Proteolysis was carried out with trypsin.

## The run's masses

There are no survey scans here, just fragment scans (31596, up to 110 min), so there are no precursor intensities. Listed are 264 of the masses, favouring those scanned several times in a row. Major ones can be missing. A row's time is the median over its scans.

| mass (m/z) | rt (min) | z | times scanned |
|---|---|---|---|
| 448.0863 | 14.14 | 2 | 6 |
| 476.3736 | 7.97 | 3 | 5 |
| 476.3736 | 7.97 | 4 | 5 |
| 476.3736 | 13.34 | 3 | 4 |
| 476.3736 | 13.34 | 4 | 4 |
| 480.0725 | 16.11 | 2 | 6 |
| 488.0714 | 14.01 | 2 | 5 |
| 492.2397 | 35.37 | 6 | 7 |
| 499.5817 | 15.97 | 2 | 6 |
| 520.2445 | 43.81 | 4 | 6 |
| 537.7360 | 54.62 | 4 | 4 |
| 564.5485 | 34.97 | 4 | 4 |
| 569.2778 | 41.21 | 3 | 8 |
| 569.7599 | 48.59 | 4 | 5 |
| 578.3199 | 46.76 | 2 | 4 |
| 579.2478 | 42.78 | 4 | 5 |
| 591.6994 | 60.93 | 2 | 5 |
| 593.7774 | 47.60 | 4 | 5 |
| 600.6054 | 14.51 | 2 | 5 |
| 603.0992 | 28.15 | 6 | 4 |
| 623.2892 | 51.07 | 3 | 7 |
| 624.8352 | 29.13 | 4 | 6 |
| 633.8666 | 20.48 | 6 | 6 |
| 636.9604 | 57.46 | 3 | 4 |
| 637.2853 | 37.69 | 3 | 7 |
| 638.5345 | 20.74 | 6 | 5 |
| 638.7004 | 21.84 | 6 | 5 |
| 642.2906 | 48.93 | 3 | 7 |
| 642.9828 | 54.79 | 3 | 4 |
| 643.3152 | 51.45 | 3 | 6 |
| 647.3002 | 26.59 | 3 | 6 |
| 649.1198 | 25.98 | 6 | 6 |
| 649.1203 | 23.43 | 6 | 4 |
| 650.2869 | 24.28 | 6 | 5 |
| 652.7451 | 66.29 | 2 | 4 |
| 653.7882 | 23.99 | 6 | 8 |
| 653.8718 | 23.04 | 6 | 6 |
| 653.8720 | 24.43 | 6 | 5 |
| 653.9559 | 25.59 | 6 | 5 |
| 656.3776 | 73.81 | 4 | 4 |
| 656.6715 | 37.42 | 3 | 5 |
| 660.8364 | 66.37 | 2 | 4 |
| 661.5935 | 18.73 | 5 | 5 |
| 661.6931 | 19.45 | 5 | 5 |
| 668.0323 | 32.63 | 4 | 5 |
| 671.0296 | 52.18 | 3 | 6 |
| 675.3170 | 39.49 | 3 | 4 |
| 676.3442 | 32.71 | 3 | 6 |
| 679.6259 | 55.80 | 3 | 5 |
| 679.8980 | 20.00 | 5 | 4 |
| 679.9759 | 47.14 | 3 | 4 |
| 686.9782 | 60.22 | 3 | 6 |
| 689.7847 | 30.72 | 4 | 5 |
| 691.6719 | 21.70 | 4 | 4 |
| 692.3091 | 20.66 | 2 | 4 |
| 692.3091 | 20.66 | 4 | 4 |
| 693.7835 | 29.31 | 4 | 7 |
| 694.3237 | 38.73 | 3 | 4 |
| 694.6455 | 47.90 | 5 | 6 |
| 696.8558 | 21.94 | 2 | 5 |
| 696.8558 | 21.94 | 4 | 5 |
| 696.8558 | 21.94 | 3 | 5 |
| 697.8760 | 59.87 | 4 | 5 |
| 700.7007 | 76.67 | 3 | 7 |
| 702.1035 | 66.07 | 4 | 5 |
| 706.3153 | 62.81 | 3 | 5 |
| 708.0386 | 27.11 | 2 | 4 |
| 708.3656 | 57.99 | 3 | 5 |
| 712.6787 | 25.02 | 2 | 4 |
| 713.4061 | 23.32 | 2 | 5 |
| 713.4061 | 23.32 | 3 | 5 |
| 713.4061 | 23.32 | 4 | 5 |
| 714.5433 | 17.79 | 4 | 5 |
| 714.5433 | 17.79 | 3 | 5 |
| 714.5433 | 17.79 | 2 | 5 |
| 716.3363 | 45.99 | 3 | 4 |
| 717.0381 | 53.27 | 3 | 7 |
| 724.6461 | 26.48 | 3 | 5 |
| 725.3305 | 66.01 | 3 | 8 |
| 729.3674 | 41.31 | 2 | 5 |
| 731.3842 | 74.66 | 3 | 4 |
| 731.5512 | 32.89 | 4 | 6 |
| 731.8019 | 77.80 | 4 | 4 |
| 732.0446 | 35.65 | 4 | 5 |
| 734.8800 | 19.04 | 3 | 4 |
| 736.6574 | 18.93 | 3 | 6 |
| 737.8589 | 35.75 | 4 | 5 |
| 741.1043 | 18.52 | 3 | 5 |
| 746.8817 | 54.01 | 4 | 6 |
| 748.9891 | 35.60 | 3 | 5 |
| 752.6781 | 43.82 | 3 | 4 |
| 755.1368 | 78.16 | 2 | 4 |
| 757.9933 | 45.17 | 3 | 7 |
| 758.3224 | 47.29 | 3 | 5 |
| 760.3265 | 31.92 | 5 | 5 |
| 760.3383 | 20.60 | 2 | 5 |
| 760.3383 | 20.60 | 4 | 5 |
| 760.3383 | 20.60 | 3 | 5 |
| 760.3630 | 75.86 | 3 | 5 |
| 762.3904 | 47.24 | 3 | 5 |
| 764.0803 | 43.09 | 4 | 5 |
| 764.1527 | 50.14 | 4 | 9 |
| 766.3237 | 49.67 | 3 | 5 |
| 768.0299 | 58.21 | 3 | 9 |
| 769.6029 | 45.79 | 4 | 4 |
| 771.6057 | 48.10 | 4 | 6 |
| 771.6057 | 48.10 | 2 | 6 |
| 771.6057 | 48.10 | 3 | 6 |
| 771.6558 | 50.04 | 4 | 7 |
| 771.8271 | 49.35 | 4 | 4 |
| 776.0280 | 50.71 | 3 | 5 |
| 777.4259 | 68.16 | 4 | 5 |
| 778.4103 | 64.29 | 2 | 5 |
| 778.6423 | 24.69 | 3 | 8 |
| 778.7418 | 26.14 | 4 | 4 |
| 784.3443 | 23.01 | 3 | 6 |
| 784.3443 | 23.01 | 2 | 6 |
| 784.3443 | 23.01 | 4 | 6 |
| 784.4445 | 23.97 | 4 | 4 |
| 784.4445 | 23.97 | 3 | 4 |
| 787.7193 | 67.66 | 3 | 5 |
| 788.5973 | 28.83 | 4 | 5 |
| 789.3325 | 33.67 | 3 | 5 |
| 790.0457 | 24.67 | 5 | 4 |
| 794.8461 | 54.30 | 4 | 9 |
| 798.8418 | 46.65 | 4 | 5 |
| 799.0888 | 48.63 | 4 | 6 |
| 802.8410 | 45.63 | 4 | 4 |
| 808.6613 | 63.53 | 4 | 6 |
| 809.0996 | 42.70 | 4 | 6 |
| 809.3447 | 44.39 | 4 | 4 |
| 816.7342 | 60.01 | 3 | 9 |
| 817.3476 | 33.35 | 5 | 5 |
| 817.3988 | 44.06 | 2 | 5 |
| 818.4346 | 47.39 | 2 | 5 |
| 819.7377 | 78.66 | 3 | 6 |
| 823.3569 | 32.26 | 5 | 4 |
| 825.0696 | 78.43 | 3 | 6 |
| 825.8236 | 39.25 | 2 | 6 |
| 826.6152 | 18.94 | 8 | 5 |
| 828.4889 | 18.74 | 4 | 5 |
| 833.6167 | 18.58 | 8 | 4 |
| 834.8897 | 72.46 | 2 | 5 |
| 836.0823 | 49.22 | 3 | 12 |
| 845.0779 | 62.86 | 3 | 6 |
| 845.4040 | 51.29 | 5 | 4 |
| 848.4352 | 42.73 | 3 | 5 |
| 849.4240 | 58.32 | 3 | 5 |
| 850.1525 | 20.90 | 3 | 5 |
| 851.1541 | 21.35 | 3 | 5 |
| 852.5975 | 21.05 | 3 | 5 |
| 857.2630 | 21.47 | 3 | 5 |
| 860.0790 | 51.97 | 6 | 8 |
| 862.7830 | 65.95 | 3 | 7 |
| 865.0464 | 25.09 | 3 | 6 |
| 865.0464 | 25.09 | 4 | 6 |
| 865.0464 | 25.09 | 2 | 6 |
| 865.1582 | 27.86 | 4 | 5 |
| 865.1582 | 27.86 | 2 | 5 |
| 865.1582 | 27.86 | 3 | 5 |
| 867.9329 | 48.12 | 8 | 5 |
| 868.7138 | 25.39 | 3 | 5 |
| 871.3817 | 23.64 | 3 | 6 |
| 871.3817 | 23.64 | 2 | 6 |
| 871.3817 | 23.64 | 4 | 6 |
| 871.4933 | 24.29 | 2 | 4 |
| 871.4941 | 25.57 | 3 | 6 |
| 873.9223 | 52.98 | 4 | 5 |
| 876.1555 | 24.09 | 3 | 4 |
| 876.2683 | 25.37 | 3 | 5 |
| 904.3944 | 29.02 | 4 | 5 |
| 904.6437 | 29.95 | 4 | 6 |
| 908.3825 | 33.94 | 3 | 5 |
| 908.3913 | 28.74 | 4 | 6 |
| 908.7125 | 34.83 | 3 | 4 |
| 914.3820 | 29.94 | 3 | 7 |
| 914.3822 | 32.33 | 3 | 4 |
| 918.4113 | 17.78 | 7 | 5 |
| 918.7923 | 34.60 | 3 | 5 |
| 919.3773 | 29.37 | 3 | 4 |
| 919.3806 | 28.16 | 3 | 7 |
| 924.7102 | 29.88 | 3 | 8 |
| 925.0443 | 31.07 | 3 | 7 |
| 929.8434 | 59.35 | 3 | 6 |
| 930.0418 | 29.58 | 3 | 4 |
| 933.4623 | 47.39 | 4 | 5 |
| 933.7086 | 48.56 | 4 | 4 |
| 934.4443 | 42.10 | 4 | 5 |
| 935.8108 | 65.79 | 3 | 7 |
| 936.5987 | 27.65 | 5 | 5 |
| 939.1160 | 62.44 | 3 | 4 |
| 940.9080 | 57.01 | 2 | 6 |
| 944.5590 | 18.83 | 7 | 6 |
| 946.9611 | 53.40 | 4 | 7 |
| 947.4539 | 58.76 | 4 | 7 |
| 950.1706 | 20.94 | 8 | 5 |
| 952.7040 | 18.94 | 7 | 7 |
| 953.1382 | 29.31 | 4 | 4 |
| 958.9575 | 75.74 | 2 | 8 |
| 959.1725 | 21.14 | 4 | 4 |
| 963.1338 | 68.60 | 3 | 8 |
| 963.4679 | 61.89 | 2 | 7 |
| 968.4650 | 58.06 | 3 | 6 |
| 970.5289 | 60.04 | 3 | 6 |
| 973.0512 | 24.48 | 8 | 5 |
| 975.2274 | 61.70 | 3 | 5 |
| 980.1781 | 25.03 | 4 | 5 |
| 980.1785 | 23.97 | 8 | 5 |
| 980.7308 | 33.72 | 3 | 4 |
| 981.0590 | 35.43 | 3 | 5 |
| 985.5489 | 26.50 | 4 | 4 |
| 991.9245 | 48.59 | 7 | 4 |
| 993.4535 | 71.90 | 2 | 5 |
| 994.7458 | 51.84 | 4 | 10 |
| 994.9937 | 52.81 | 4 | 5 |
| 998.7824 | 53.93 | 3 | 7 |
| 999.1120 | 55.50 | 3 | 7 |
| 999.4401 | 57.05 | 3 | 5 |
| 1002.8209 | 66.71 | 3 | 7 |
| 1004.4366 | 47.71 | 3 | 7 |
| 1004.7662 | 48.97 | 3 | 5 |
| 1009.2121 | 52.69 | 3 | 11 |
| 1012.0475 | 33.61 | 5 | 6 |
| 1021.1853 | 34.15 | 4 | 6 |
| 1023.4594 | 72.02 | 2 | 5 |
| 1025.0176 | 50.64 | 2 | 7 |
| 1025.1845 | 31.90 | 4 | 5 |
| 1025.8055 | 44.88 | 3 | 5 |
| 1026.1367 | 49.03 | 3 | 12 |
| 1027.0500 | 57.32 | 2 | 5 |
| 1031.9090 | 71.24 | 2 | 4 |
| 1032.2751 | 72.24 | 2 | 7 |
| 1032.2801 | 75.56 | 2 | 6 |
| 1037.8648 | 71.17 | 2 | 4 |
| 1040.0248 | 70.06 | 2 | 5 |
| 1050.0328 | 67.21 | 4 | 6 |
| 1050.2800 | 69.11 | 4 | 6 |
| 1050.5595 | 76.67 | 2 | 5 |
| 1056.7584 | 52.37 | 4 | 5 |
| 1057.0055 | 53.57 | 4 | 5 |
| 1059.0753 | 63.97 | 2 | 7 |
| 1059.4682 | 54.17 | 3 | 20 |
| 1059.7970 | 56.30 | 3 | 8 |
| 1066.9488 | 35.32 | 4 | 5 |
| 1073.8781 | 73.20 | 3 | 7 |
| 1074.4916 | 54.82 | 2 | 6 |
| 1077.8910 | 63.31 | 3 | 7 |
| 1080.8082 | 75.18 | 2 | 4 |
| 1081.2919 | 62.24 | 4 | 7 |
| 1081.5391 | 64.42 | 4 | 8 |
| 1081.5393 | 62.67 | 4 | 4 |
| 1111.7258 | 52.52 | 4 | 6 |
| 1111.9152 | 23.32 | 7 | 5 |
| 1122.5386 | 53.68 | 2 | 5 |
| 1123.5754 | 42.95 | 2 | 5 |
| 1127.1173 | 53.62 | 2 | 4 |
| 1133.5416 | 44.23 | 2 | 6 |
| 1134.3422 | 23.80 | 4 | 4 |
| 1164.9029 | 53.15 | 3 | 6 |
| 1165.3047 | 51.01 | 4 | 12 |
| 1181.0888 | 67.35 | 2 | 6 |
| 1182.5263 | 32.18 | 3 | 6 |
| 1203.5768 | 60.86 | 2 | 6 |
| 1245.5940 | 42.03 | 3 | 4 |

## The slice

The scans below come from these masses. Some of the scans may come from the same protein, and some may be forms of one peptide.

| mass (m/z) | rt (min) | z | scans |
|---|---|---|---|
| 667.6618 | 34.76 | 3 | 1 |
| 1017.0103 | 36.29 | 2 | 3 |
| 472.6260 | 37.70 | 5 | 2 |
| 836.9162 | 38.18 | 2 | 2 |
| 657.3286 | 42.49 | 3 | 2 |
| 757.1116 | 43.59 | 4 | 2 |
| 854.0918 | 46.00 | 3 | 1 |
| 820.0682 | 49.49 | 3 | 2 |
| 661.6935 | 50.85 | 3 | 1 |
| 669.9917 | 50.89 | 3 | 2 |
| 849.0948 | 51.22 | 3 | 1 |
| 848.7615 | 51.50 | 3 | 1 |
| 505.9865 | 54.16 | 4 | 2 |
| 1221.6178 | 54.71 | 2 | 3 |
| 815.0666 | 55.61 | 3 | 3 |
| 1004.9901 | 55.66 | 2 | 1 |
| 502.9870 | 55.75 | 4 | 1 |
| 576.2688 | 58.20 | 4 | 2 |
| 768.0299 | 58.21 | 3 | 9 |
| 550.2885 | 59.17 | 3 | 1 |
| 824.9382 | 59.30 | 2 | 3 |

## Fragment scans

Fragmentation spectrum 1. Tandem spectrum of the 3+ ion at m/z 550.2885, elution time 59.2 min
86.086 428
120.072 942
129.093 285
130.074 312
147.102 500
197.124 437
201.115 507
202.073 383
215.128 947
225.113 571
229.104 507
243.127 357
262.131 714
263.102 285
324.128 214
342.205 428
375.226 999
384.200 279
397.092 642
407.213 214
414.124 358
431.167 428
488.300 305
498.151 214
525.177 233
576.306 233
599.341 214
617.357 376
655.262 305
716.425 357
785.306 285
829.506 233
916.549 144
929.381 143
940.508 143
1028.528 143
Plausible peptides:
  EISNNDFLVEILDK - 99%
Source protein: UDP-glucose 4-epimerase (AM496_02940, A0ABD4B601)
Fragment annotation: y3 = 375.226 | y2 = 262.131 | int LVE = 342.205 | y5 = 617.357 | b2 = 243.127 | y6 = 716.425 | y4 = 488.300 | b6-H2O = 655.262 | y7 = 829.506 | y5-H2O = 599.341

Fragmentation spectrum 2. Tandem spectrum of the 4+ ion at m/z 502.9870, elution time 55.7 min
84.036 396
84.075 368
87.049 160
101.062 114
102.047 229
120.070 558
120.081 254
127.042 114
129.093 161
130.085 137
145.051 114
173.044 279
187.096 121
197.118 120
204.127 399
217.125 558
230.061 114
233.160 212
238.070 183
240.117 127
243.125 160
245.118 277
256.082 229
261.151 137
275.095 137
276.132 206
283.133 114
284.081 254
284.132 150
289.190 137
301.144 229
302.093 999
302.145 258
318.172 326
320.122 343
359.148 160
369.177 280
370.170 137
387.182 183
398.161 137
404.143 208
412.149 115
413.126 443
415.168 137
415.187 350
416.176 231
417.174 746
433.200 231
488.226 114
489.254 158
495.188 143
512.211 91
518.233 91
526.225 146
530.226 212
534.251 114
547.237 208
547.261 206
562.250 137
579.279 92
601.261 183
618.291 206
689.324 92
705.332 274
Plausible peptides:
  N[+0.9840]GELFQVPFGDVSANDNGK - 95%
Source protein: a variant or close relative of Outer membrane protein (EGM89_04190, A0AB74KR16)
Fragment annotation: b3 = 302.093 | int PFGD = 417.174 | y2 = 204.127 | b4 = 415.187 | int FGD = 320.122 | y3 = 318.172 | y7 = 705.332 | int PFG = 302.145 | imm. F = 120.081 | b3-H2O = 284.081 | y4-NH3 = 416.176 | y4 = 433.200 | y3-NH3 = 301.144 | y5-NH3 = 530.226 | y5 = 547.237 | y6 = 618.291 | a4 = 387.182 | y6-NH3 = 601.261 | int GDVS = 359.148 | y1-NH3 = 130.085 | b4-NH3 = 398.161 | b5 = 562.250 | a5 = 534.251

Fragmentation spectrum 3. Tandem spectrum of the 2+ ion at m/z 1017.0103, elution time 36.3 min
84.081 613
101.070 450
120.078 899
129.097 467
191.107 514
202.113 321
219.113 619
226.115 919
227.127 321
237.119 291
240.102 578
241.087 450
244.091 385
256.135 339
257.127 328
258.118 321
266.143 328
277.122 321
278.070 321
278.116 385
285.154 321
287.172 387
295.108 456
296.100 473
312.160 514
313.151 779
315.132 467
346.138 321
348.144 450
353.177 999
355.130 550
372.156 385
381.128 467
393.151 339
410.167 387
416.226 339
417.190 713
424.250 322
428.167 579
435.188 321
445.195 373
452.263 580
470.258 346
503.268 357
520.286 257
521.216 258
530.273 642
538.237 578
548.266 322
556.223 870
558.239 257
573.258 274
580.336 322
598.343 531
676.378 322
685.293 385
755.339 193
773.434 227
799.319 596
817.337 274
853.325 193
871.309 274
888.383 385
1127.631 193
Plausible peptides:
  AFESLKPSVSVPQSDQQDA - 90%
Source protein: Phosphate acyltransferase (plsX, A0ABD7CAS5)
Fragment annotation: imm. F = 120.078 | int PQS = 313.151 | b4-H2O = 417.190 | b5-H2O = 530.273 | b2 = 219.113 | imm. K-NH3 = 84.081 | y3-H2O = 315.132 | imm. Q = 101.070 | b3 = 348.144 | int DQQ = 372.156 | y8 = 888.383 | int PSVSV = 470.258 | b5 = 548.266 | b6 = 676.378 | b4 = 435.188 | y8-NH3 = 871.309 | a5 = 520.286 | b7 = 773.434 | b11-H2O = 1127.631

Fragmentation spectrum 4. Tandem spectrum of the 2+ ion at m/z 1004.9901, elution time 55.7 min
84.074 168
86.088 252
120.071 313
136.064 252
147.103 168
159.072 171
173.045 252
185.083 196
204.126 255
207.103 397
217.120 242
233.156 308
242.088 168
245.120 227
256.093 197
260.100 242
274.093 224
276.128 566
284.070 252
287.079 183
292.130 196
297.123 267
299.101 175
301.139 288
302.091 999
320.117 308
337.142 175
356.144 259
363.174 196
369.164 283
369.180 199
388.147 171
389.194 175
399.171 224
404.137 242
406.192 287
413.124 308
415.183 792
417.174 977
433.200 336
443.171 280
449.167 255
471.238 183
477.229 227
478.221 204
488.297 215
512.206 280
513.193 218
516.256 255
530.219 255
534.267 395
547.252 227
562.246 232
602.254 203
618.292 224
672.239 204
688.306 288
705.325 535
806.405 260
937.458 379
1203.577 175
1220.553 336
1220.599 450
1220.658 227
The same neutral mass as scan 2, in a different charge state and at about the same time. The peaks in common include that scan's b3, b4, b5, y2, y4, y6 and y7.
Plausible peptides:
  N[+0.9840]GELFQVPFGDVSANDNGK - 98%
Source protein: a variant or close relative of Outer membrane protein (EGM89_04190, A0AB74KR16)
Fragment annotation: b3 = 302.091 | int PFGD = 417.174 | b4 = 415.183 | y7 = 705.325 | y4 = 433.200 | y12 = 1220.553 | y3-NH3 = 301.139 | y7-NH3 = 688.306 | y2 = 204.126 | y5-NH3 = 530.219 | b5 = 562.246 | y5 = 547.252 | y6 = 618.292 | a3 = 274.093 | y12-NH3++ = 602.254 | int SAND = 388.147

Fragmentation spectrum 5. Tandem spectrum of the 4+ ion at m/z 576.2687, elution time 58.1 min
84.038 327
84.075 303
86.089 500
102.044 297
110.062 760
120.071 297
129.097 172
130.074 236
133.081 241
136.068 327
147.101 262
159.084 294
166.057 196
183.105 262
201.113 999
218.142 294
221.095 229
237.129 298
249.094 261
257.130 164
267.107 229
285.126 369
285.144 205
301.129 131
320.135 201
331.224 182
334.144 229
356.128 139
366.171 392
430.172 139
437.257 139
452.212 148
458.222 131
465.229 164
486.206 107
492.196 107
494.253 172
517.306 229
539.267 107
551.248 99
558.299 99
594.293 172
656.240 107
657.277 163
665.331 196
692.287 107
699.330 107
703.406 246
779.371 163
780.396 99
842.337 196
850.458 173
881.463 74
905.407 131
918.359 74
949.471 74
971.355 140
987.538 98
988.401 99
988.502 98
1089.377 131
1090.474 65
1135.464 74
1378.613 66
Plausible peptides:
  DLVHEANEDYEHFWGELAK - 90%
Source protein: a variant or close relative of Acetyl-coenzyme A synthetase (acsA, O25686)
Fragment annotation: y2 = 218.142 | y6 = 703.406 | y5 = 517.306 | b6 = 665.331 | y3 = 331.224 | y7 = 850.458 | y8++ = 494.253 | b5 = 594.293 | b4 = 465.229 | b7 = 779.371 | a4 = 437.257 | y8 = 987.538

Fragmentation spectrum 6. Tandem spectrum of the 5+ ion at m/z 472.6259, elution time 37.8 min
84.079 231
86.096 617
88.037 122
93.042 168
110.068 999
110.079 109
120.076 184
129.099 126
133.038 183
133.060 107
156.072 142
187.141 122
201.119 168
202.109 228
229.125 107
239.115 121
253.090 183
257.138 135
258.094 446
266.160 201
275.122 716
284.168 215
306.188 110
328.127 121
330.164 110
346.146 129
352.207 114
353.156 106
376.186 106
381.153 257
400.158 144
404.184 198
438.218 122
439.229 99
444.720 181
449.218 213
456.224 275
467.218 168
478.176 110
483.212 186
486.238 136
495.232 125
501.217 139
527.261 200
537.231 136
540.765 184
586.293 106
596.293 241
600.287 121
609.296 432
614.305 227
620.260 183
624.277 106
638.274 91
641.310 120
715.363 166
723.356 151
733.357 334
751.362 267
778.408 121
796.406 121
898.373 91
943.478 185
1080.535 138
Plausible peptides:
  HHFDTIHTLDILDC[+57.0215]NAGDHK - 99%
Source protein: Saccharopine dehydrogenase family protein (F7218_02925, A0A0M0MVJ3)
Fragment annotation: a1 = 110.068 | b2 = 275.122 | imm. L/I = 86.096 | b10++ = 609.296 | b6-H2O = 733.357 | y4 = 456.224 | b6 = 751.362 | int AGDH = 381.153 | imm. K-NH3 = 84.079 | y2 = 284.168 | y2-H2O = 266.160 | y5 = 527.261 | b3-H2O = 404.184 | b16-H2O++ = 943.478 | b5-H2O = 620.260 | b7++ = 444.720 | a6 = 723.356 | int HFDT = 501.217 | b8-H2O++ = 486.238 | b4 = 537.231 | b8++ = 495.232 | y4-H2O = 438.218 | int HT = 239.115 | b10-H2O++ = 600.287 | y6 = 641.310 | int TIH = 352.207 | int DTI = 330.164 | int LD = 229.125 | b6++ = 376.186 | y6-NH3 = 624.277 | b5 = 638.274 | y8-H2O = 898.373

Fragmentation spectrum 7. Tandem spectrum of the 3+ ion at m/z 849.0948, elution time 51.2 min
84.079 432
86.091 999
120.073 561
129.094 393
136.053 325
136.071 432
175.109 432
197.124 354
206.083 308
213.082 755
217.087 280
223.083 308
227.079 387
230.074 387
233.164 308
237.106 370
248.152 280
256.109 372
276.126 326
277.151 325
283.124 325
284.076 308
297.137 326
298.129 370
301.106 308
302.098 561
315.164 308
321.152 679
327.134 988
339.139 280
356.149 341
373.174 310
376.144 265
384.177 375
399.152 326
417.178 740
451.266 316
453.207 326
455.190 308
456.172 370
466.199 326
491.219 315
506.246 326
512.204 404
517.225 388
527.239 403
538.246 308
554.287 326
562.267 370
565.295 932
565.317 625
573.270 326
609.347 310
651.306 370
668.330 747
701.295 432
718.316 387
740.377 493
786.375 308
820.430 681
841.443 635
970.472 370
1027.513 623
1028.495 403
Plausible peptides:
  YPDNEVLIVTTGSQGETMSALYR picked at isotope +1 - 85%
Source protein: a variant or close relative of Ribonuclease J (rnj, P56185)
Fragment annotation: y2-NH3 = 321.152 | y7 = 841.443 | y9 = 1027.513 | y6 = 740.377 | a1 = 136.071 | b6-NH3 = 701.295 | b6 = 718.316 | y8 = 970.472 | y3 = 451.266 | y5 = 609.347 | b3 = 376.144

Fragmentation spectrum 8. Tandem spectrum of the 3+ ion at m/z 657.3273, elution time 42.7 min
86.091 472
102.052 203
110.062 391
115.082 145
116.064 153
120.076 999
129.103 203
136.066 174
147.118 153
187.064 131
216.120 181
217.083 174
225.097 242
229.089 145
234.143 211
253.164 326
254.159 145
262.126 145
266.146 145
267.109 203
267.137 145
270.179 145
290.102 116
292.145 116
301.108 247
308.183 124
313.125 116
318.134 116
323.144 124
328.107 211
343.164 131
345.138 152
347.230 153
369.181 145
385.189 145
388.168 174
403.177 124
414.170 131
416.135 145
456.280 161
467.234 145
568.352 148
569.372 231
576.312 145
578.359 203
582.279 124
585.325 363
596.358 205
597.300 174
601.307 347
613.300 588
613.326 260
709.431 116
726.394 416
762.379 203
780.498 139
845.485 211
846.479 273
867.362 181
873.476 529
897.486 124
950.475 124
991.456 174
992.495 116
Plausible peptides:
  NNRVEIFFSTDANDLSK - 99%
Source protein: Motility protein B (motB, P56427)
Fragment annotation: b5 = 613.300 | b7 = 873.476 | b6 = 726.394 | y2 = 234.143 | y1-H2O = 129.103 | y7 = 762.379 | y1 = 147.118 | y3 = 347.230 | y5 = 576.312 | b2 = 229.089 | b3 = 385.189 | b4-NH3 = 467.234 | int NDL = 343.164 | y9 = 950.475

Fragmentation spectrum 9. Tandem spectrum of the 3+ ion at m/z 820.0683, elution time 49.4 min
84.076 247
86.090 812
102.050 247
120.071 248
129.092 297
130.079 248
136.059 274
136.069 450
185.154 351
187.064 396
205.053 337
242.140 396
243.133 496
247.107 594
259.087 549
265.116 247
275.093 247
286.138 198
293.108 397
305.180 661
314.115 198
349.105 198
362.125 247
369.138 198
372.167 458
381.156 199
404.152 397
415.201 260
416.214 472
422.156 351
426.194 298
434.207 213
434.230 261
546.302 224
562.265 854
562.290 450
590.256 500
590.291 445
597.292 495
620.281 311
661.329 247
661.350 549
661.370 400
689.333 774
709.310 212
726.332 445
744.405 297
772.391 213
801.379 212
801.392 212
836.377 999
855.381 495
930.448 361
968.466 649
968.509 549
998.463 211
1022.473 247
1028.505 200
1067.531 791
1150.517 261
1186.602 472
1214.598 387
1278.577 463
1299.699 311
Plausible peptides:
  DRNGFVM[+15.9949]GEGAGALVLEEYESAK - 90%
Source protein: 3-oxoacyl-[acyl-carrier-protein] synthase 2 (EC547_02795, A0AB37UZL3)
Fragment annotation: b7 = 836.377 | y9 = 1067.531 | b6 = 689.333 | y3 = 305.180 | y8 = 968.466 | a6 = 661.350 | b5 = 590.256 | y5 = 597.292 | y7 = 855.381 | y4-H2O = 416.214 | b13 = 1278.577 | y6 = 726.332 | int EEY-H2O = 404.152 | int EEY = 422.156 | b11 = 1150.517 | y4 = 434.230 | b9 = 1022.473 | y6-NH3 = 709.310 | y20-NH3++ = 1028.505

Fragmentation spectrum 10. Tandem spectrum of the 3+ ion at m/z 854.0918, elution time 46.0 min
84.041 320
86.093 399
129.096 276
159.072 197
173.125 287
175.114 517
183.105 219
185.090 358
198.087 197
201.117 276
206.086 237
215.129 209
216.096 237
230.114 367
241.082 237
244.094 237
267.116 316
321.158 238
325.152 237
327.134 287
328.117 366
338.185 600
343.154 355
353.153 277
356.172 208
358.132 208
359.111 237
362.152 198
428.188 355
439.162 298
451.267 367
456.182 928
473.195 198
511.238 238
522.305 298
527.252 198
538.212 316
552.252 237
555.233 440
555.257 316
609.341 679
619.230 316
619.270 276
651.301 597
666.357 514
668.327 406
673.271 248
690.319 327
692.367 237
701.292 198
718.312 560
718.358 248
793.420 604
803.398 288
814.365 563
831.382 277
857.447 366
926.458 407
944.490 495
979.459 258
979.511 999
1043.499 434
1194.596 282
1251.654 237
Plausible peptides:
  YPDNEVLIVTTGSQGETM[+15.9949]SALYR - 99%
Source protein: a variant or close relative of Ribonuclease J (rnj, P56185)
Fragment annotation: int PDNE = 456.182 | y5 = 609.341 | y7-CH4SO = 793.420 | y2 = 338.185 | b7-NH3 = 814.365 | b6 = 718.312 | y1 = 175.114 | b8 = 944.490 | y9 = 1043.499 | b8-H2O = 926.458 | int PDNEVL = 668.327 | y3 = 451.267 | y7 = 857.447 | a6 = 690.319 | b5 = 619.230 | y4 = 522.305 | a7 = 803.398 | int PDN = 327.134 | y11-CH4SO = 1194.596 | b7 = 831.382 | y2-NH3 = 321.158 | b3-H2O = 358.132 | b6-NH3 = 701.292

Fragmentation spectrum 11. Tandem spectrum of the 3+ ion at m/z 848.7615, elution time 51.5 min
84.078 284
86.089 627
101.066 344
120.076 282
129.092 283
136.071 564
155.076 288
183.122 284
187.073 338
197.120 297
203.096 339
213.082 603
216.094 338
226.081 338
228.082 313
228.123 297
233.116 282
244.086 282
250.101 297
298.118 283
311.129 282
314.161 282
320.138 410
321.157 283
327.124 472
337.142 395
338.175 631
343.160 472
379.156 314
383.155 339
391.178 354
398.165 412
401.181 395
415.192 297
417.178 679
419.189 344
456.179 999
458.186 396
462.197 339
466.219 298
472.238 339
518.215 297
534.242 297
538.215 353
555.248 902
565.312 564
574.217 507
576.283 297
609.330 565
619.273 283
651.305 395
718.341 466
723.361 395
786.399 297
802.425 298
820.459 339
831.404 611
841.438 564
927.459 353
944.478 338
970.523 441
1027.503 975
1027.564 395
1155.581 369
Against scan 10, the neutral mass is about 15.99 Da lighter. Recurring here: that scan's b8 and y5. Moved by the same mass: scan 10's y7 to 841.438, y9 to 1027.503.
Plausible peptides:
  YPDNEVLIVTTGSQGETMSALYR - 90%
Source protein: a variant or close relative of Ribonuclease J (rnj, P56185)
Fragment annotation: int PDNE = 456.179 | y9 = 1027.503 | int PDNEV = 555.248 | y2 = 338.175 | b7 = 831.404 | y5 = 609.330 | a1 = 136.071 | y7 = 841.438 | b6 = 718.341 | int TMS = 320.138 | y6-NH3 = 723.361 | y10 = 1155.581 | b8-NH3 = 927.459 | b8 = 944.478 | y2-NH3 = 321.157

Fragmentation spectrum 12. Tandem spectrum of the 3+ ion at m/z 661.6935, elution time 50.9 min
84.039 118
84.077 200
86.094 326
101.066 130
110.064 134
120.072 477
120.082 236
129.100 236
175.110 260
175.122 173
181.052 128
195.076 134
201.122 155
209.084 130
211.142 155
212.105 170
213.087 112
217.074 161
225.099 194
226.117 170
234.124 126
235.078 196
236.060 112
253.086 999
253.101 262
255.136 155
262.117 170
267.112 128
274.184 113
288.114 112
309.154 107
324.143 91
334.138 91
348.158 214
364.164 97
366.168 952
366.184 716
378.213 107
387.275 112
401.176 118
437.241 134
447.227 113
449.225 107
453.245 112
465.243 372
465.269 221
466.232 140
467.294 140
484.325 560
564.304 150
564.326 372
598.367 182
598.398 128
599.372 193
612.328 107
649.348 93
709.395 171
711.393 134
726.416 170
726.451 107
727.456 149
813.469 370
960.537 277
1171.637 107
Plausible peptides:
  DHLVVFTPNFSQNPLVR - 99%
Source protein: GTP cyclohydrolase-2 (ribA, O08315)
Fragment annotation: b2 = 253.086 | b3 = 366.184 | y4 = 484.325 | b4 = 465.243 | y7 = 813.469 | imm. L/I = 86.094 | y8 = 960.537 | imm. F = 120.082 | b3-H2O = 348.158 | b2-H2O = 235.078 | a2 = 225.099 | y5 = 598.367 | y1 = 175.122 | y6-NH3 = 709.395 | int PN = 212.105 | int NF = 262.117 | y6 = 726.416 | int PL = 211.142 | b5 = 564.304 | y4-NH3 = 467.294 | b6 = 711.393 | int NF-CO = 234.124 | y2 = 274.184 | b4-H2O = 447.227 | y3 = 387.275 | int QNPL = 453.245 | y10 = 1171.637

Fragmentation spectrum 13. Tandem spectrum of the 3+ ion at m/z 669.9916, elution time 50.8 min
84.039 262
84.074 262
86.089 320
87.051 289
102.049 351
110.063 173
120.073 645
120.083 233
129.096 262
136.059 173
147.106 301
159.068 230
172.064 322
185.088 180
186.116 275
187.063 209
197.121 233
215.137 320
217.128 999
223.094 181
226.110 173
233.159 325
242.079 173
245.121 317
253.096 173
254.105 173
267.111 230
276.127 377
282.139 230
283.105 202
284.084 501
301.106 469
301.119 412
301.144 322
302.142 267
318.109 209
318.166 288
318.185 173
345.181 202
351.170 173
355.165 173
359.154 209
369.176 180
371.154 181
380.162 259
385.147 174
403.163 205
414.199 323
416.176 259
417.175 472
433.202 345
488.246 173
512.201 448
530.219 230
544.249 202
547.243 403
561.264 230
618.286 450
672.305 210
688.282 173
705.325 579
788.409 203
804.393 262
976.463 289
Compared with scan 2, the neutral mass is about 0.97 Da lighter. The peaks in common include that scan's y4, y5, y6 and y7. Shifted by that mass: that scan's b3 to 301.119.
Plausible peptides:
  NGELFQVPFGDVSANDNGK - 99%
Source protein: a variant or close relative of Outer membrane protein (EGM89_04190, A0AB74KR16)
Fragment annotation: y7 = 705.325 | b3-NH3 = 284.084 | int PFGD = 417.175 | y6 = 618.286 | b3 = 301.119 | y5 = 547.243 | y4 = 433.202 | b4 = 414.199 | y3-NH3 = 301.144 | y10 = 976.463 | int DVS = 302.142 | y8 = 804.393 | y4-NH3 = 416.176 | imm. F = 120.083 | y5-NH3 = 530.219 | b5 = 561.264 | b6-NH3 = 672.305 | int GDVS = 359.154 | b7 = 788.409 | b3-H2O = 283.105 | b5-NH3 = 544.249 | y3 = 318.185 | y7-NH3 = 688.282

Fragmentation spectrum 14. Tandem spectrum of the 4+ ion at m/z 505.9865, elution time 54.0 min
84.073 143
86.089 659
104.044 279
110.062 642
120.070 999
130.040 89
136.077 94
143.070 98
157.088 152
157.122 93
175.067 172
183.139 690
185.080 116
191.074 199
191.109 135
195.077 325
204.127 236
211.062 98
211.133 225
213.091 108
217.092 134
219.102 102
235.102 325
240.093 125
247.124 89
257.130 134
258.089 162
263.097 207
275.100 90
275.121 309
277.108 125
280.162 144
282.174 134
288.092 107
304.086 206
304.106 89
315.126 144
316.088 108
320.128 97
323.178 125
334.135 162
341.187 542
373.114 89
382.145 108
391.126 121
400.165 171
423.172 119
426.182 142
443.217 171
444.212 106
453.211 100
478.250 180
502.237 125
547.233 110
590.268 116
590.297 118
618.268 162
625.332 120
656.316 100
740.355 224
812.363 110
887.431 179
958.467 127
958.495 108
Plausible peptides:
  DSMGDFLSPIAFDFHHGK - 90%
Source protein: a variant or close relative of Superoxide dismutase [Fe] (sodB, P43312)
Fragment annotation: y3 = 341.187 | y2 = 204.127 | y6 = 740.355 | y4 = 478.250 | y7 = 887.431 | a2 = 175.067 | y8 = 958.467 | y3-H2O = 323.178 | b4 = 391.126 | y5 = 625.332 | b3-H2O = 316.088 | y7++ = 444.212 | b4-H2O = 373.114

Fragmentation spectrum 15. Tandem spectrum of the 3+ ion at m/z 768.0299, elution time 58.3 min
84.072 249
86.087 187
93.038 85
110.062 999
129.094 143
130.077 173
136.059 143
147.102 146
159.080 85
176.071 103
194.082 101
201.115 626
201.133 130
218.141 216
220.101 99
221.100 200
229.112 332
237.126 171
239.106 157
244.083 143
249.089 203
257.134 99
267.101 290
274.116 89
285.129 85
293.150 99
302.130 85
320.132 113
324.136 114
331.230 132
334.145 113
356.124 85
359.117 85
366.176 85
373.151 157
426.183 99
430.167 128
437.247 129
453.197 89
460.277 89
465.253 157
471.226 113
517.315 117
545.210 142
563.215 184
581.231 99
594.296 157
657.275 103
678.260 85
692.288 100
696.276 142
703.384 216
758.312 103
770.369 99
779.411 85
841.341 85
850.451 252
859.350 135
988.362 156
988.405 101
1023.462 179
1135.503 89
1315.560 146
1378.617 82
The same neutral mass as scan 5, at another charge and at about the same time. Shared peaks include that scan's b5, y3, y5 and y7.
Plausible peptides:
  DLVHEANEDYEHFWGELAK - 99%
Source protein: a variant or close relative of Acetyl-coenzyme A synthetase (acsA, O25686)
Fragment annotation: b2 = 229.112 | y7 = 850.451 | y6 = 703.384 | b9 = 1023.462 | b4 = 465.253 | b5 = 594.296 | b11 = 1315.560 | y3 = 331.230 | a2 = 201.133 | y5 = 517.315 | y4 = 460.277

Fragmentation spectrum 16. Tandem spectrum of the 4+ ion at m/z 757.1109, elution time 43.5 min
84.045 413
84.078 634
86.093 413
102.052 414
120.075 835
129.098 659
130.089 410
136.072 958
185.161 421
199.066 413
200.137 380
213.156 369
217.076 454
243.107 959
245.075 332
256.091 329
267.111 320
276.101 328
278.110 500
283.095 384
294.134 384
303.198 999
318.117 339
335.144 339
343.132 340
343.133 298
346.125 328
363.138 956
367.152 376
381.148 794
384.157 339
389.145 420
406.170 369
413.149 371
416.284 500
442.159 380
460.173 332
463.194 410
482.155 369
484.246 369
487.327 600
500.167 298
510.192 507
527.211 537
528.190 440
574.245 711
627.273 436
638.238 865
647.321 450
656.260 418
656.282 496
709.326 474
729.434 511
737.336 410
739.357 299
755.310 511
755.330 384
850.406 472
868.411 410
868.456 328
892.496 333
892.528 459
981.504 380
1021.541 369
Plausible peptides:
  ENHM[+15.9949]QVLLEGNTDEFGSSEYNQALGVK - 90%
Source protein: Peptidoglycan-binding protein (AA973_05025, A0A1A9HBS1)
Fragment annotation: y3 = 303.198 | b3-H2O = 363.138 | b5-H2O = 638.238 | b3 = 381.148 | imm. K-NH3 = 84.078 | y5 = 487.327 | int NHM[+15.9949]Q = 527.211 | y7 = 729.434 | b6 = 755.310 | b4-H2O = 510.192 | y4 = 416.284 | b7-H2O = 850.406 | b4 = 528.190 | b5 = 656.260 | a1 = 102.052 | imm. E-H2O = 84.045 | y1-NH3 = 130.089 | b6-H2O = 737.336 | b7 = 868.411 | y4-NH3++ = 200.137 | b8 = 981.504 | int YNQ = 406.170 | y9 = 1021.541 | y8 = 892.496 | int NTDE = 460.173 | b4-NH3++ = 256.091 | int TDE = 346.125

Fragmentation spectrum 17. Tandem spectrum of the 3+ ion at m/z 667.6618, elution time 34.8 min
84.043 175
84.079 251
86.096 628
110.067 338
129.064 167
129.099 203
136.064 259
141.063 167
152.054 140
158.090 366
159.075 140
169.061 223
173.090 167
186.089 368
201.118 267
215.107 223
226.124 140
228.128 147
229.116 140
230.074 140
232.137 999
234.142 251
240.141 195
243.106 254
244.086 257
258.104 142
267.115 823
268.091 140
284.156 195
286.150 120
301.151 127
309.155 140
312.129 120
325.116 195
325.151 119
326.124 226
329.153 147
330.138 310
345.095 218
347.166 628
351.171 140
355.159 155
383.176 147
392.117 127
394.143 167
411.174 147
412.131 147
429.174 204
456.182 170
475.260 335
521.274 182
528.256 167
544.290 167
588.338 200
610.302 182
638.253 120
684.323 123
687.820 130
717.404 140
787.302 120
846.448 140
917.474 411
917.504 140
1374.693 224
Plausible peptides:
  NAGADVVGGDDLAEEIKN[+0.9840]GR - 98%
Source protein: Large ribosomal subunit protein uL1 (rplA, P56029)
Fragment annotation: y2 = 232.137 | imm. L/I = 86.096 | y3 = 347.166 | y8 = 917.474 | b2 = 186.089 | a2 = 158.090 | y4 = 475.260 | y3-NH3 = 330.138 | b3 = 243.106 | imm. K-NH3 = 84.079 | y13 = 1374.693 | b2-NH3 = 169.061 | a3 = 215.107 | b5 = 429.174 | y5 = 588.338 | b7-NH3 = 610.302 | imm. E-H2O = 84.043 | int AG = 129.064 | b6 = 528.256 | y3-H2O = 329.153 | b5-H2O = 411.174 | b5-NH3 = 412.131 | y7 = 846.448 | int DL = 229.116 | int GGD = 230.074 | y6 = 717.404 | y13++ = 687.820 | int KN[+0.9840]G = 301.151 | b8 = 684.323

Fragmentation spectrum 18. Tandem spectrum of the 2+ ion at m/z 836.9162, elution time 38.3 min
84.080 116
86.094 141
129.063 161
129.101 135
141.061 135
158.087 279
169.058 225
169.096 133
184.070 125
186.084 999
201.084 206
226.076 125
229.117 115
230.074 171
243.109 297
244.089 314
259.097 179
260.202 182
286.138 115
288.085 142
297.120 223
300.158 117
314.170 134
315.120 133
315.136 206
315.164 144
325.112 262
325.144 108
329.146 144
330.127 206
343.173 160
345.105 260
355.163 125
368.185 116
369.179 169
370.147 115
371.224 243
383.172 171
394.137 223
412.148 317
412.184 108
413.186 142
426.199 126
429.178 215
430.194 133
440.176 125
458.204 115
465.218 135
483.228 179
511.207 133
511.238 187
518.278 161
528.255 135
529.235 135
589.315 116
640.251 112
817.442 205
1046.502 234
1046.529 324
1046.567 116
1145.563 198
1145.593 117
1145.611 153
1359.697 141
Relative to scan 17, the neutral mass is about 328.15 Da lighter. Shared peaks include that scan's b2, b3, b5 and b6. Moved by the same mass: scan 17's y8 to 589.315 (y5 here).
Plausible peptides:
  NAGADVVGGDDLAEEIK - 99%
Source protein: Large ribosomal subunit protein uL1 (rplA, P56029)
Fragment annotation: b2 = 186.084 | b5-NH3 = 412.148 | int GAD = 244.089 | b3 = 243.109 | a2 = 158.087 | int GGDD = 345.105 | y3-H2O = 371.224 | y10 = 1046.502 | b2-NH3 = 169.058 | b4-NH3 = 297.120 | b5 = 429.178 | int AE = 201.084 | int AEE = 330.127 | int AGAD = 315.136 | y7 = 817.442 | y11 = 1145.563 | y2 = 260.202 | int EE = 259.097 | int GGD = 230.074 | int AG = 129.063 | y4 = 518.278 | int VGGD = 329.146 | int GDD = 288.085 | imm. L/I = 86.094 | y13 = 1359.697 | y1-H2O = 129.101 | b6 = 528.255 | int DVV = 314.170 | b6-NH3 = 511.207 | b3-NH3 = 226.076 | int DLA = 300.158 | imm. K-NH3 = 84.080 | y5 = 589.315 | int DL = 229.117 | int ADV = 286.138 | y8-NH3++ = 458.204

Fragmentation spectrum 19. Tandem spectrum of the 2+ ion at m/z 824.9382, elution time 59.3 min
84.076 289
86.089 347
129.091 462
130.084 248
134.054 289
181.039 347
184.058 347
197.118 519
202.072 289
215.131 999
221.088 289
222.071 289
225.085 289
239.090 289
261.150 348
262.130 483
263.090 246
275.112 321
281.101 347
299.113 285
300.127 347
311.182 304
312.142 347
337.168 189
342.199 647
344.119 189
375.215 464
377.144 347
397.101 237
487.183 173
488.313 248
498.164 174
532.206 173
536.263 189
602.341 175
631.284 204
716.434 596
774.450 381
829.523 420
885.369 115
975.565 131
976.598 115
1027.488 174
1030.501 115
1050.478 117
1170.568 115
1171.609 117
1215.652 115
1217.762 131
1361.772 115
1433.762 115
Same neutral mass as scan 1, at another charge and at about the same time. Recurring here: scan 1's y2, y3, y6 and y7.
Plausible peptides:
  EISNNDFLVEILDK - 90%
Source protein: UDP-glucose 4-epimerase (AM496_02940, A0ABD4B601)
Fragment annotation: a2 = 215.131 | y6 = 716.434 | y2 = 262.130 | y3 = 375.215 | y7 = 829.523 | y1-NH3 = 130.084 | y4 = 488.313 | y8 = 976.598

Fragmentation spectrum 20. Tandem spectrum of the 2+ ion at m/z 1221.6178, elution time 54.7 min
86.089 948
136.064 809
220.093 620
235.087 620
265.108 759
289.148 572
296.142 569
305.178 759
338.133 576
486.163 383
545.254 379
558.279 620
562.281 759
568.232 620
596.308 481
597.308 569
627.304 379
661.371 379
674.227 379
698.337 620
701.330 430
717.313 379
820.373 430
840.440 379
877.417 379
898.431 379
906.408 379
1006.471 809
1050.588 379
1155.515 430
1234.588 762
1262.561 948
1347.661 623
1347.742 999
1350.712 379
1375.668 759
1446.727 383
Plausible peptides:
  DRNGFVMGEGAGALVLEEYESAK - 90%
Source protein: 3-oxoacyl-[acyl-carrier-protein] synthase 2 (EC547_02795, A0AB37UZL3)
Fragment annotation: b13 = 1262.561 | b9 = 1006.471 | y11-NH3 = 1234.588 | y3 = 305.178 | b14 = 1375.668 | a14 = 1347.661 | y5 = 597.308 | b7 = 820.373 | y22-NH3++ = 1155.515 | b8 = 877.417

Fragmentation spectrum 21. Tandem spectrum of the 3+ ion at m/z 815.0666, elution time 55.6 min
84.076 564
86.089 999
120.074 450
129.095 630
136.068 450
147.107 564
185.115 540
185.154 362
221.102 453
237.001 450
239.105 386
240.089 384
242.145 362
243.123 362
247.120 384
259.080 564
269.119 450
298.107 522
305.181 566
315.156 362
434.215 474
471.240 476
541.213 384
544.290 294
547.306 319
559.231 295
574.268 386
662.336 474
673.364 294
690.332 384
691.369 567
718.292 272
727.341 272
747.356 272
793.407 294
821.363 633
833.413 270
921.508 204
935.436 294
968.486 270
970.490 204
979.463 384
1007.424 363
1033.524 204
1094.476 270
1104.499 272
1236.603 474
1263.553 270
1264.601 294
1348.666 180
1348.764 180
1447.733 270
Compared with scan 9, the neutral mass is about 15.01 Da lighter. Shared peaks include scan 9's y3 and y8. Shifted by that mass: scan 9's b7 to 821.363, b13 to 1263.553.
Plausible peptides:
  DRN[+0.9840]GFVMGEGAGALVLEEYESAK - 85%
Source protein: 3-oxoacyl-[acyl-carrier-protein] synthase 2 (EC547_02795, A0AB37UZL3)
Fragment annotation: b7 = 821.363 | y3 = 305.181 | y1 = 147.107 | int VLEE = 471.240 | y4 = 434.215 | a6 = 662.336 | b6 = 690.332 | b9 = 1007.424 | int GAL = 242.145 | b11-H2O++ = 559.231 | b21-H2O++ = 1104.499 | y8 = 968.486 | b13 = 1263.553

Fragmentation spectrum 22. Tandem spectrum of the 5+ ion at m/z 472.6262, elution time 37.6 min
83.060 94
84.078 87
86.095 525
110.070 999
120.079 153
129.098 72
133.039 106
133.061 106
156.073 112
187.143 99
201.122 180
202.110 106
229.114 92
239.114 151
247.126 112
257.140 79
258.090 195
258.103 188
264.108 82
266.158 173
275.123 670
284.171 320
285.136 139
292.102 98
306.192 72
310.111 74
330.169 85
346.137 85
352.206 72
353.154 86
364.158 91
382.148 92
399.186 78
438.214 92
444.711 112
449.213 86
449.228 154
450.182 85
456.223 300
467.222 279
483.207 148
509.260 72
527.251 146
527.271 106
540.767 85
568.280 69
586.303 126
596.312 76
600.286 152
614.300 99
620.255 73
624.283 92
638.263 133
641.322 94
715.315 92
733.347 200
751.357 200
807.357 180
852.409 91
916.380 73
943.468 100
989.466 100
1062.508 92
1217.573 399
Same precursor as scan 6 and at about the same time. The peaks in common include scan 6's b2, b5, b6, b7++, y2, y4, y5 and y6.
Plausible peptides:
  HHFDTIHTLDILDC[+57.0215]NAGDHK - 99%
Source protein: Saccharopine dehydrogenase family protein (F7218_02925, A0A0M0MVJ3)
Fragment annotation: imm. H = 110.070 | b2 = 275.123 | imm. L/I = 86.095 | b10 = 1217.573 | y2 = 284.171 | y4 = 456.223 | int DTIH = 467.222 | b6 = 751.357 | b6-H2O = 733.347 | y2-H2O = 266.158 | imm. F = 120.079 | b10-H2O++ = 600.286 | int HT = 239.114 | y5 = 527.251 | int HF = 285.136 | b5 = 638.263 | a2 = 247.126 | b7++ = 444.711 | b16-H2O++ = 943.468 | b8 = 989.466 | y6 = 641.322 | y4-H2O = 438.214 | y6-NH3 = 624.283 | int FDT = 364.158 | y15-H2O++ = 852.409 | imm. K-NH3 = 84.078 | int DTI = 330.169 | y8-NH3++ = 450.182 | int FDT-H2O = 346.137 | int HF-CO = 257.140 | y3 = 399.186 | int GDH = 310.111 | b5-H2O = 620.255 | y8 = 916.380 | y5-H2O = 509.260

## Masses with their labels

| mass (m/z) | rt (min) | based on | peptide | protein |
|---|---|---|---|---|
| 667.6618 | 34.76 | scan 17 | NAGADVVGGDDLAEEIKN[+0.9840]GR | rplA |
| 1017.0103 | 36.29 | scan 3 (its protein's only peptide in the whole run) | AFESLKPSVSVPQSDQQDA | plsX (rests on one peptide) |
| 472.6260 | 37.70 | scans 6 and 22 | HHFDTIHTLDILDC[+57.0215]NAGDHK | Saccharopine dehydrogenase family protein (A0A0M0MVJ3) |
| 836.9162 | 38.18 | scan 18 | NAGADVVGGDDLAEEIK | rplA |
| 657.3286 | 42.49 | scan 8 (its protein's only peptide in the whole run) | NNRVEIFFSTDANDLSK | motB (rests on one peptide) |
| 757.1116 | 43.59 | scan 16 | ENHM[+15.9949]QVLLEGNTDEFGSSEYNQALGVK | Peptidoglycan-binding protein (A0A1A9HBS1) |
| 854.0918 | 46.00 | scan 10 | YPDNEVLIVTTGSQGETM[+15.9949]SALYR | a variant or close relative of rnj |
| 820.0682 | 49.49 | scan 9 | DRNGFVM[+15.9949]GEGAGALVLEEYESAK | 3-oxoacyl-[acyl-carrier-protein] synthase 2 (A0AB37UZL3) |
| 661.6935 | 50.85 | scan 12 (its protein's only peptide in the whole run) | DHLVVFTPNFSQNPLVR | ribA (rests on one peptide) |
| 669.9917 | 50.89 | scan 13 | NGELFQVPFGDVSANDNGK | a variant or close relative of Outer membrane protein (A0AB74KR16) |
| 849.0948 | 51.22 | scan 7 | YPDNEVLIVTTGSQGETMSALYR picked at isotope +1 | a variant or close relative of rnj |
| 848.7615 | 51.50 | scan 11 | YPDNEVLIVTTGSQGETMSALYR | a variant or close relative of rnj |
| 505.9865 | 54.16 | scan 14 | DSMGDFLSPIAFDFHHGK | a variant or close relative of sodB |
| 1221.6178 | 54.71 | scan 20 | DRNGFVMGEGAGALVLEEYESAK | 3-oxoacyl-[acyl-carrier-protein] synthase 2 (A0AB37UZL3) |
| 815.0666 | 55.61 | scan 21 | DRN[+0.9840]GFVMGEGAGALVLEEYESAK | 3-oxoacyl-[acyl-carrier-protein] synthase 2 (A0AB37UZL3) |
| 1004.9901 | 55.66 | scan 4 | N[+0.9840]GELFQVPFGDVSANDNGK | a variant or close relative of Outer membrane protein (A0AB74KR16) |
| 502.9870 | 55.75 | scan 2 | N[+0.9840]GELFQVPFGDVSANDNGK | a variant or close relative of Outer membrane protein (A0AB74KR16) |
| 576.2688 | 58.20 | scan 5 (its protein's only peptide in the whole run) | DLVHEANEDYEHFWGELAK | a variant or close relative of acsA (rests on one peptide) |
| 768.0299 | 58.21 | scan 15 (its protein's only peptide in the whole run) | DLVHEANEDYEHFWGELAK | a variant or close relative of acsA (rests on one peptide) |
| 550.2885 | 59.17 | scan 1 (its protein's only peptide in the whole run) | EISNNDFLVEILDK | UDP-glucose 4-epimerase (A0ABD4B601) (rests on one peptide) |
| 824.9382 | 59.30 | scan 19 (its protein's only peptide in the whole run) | EISNNDFLVEILDK | UDP-glucose 4-epimerase (A0ABD4B601) (rests on one peptide) |

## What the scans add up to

- Scans 17 and 18: 2 peptides of Large ribosomal subunit protein uL1 (rplA, P56029). These scans cover residues 90-109 of its 234 residues.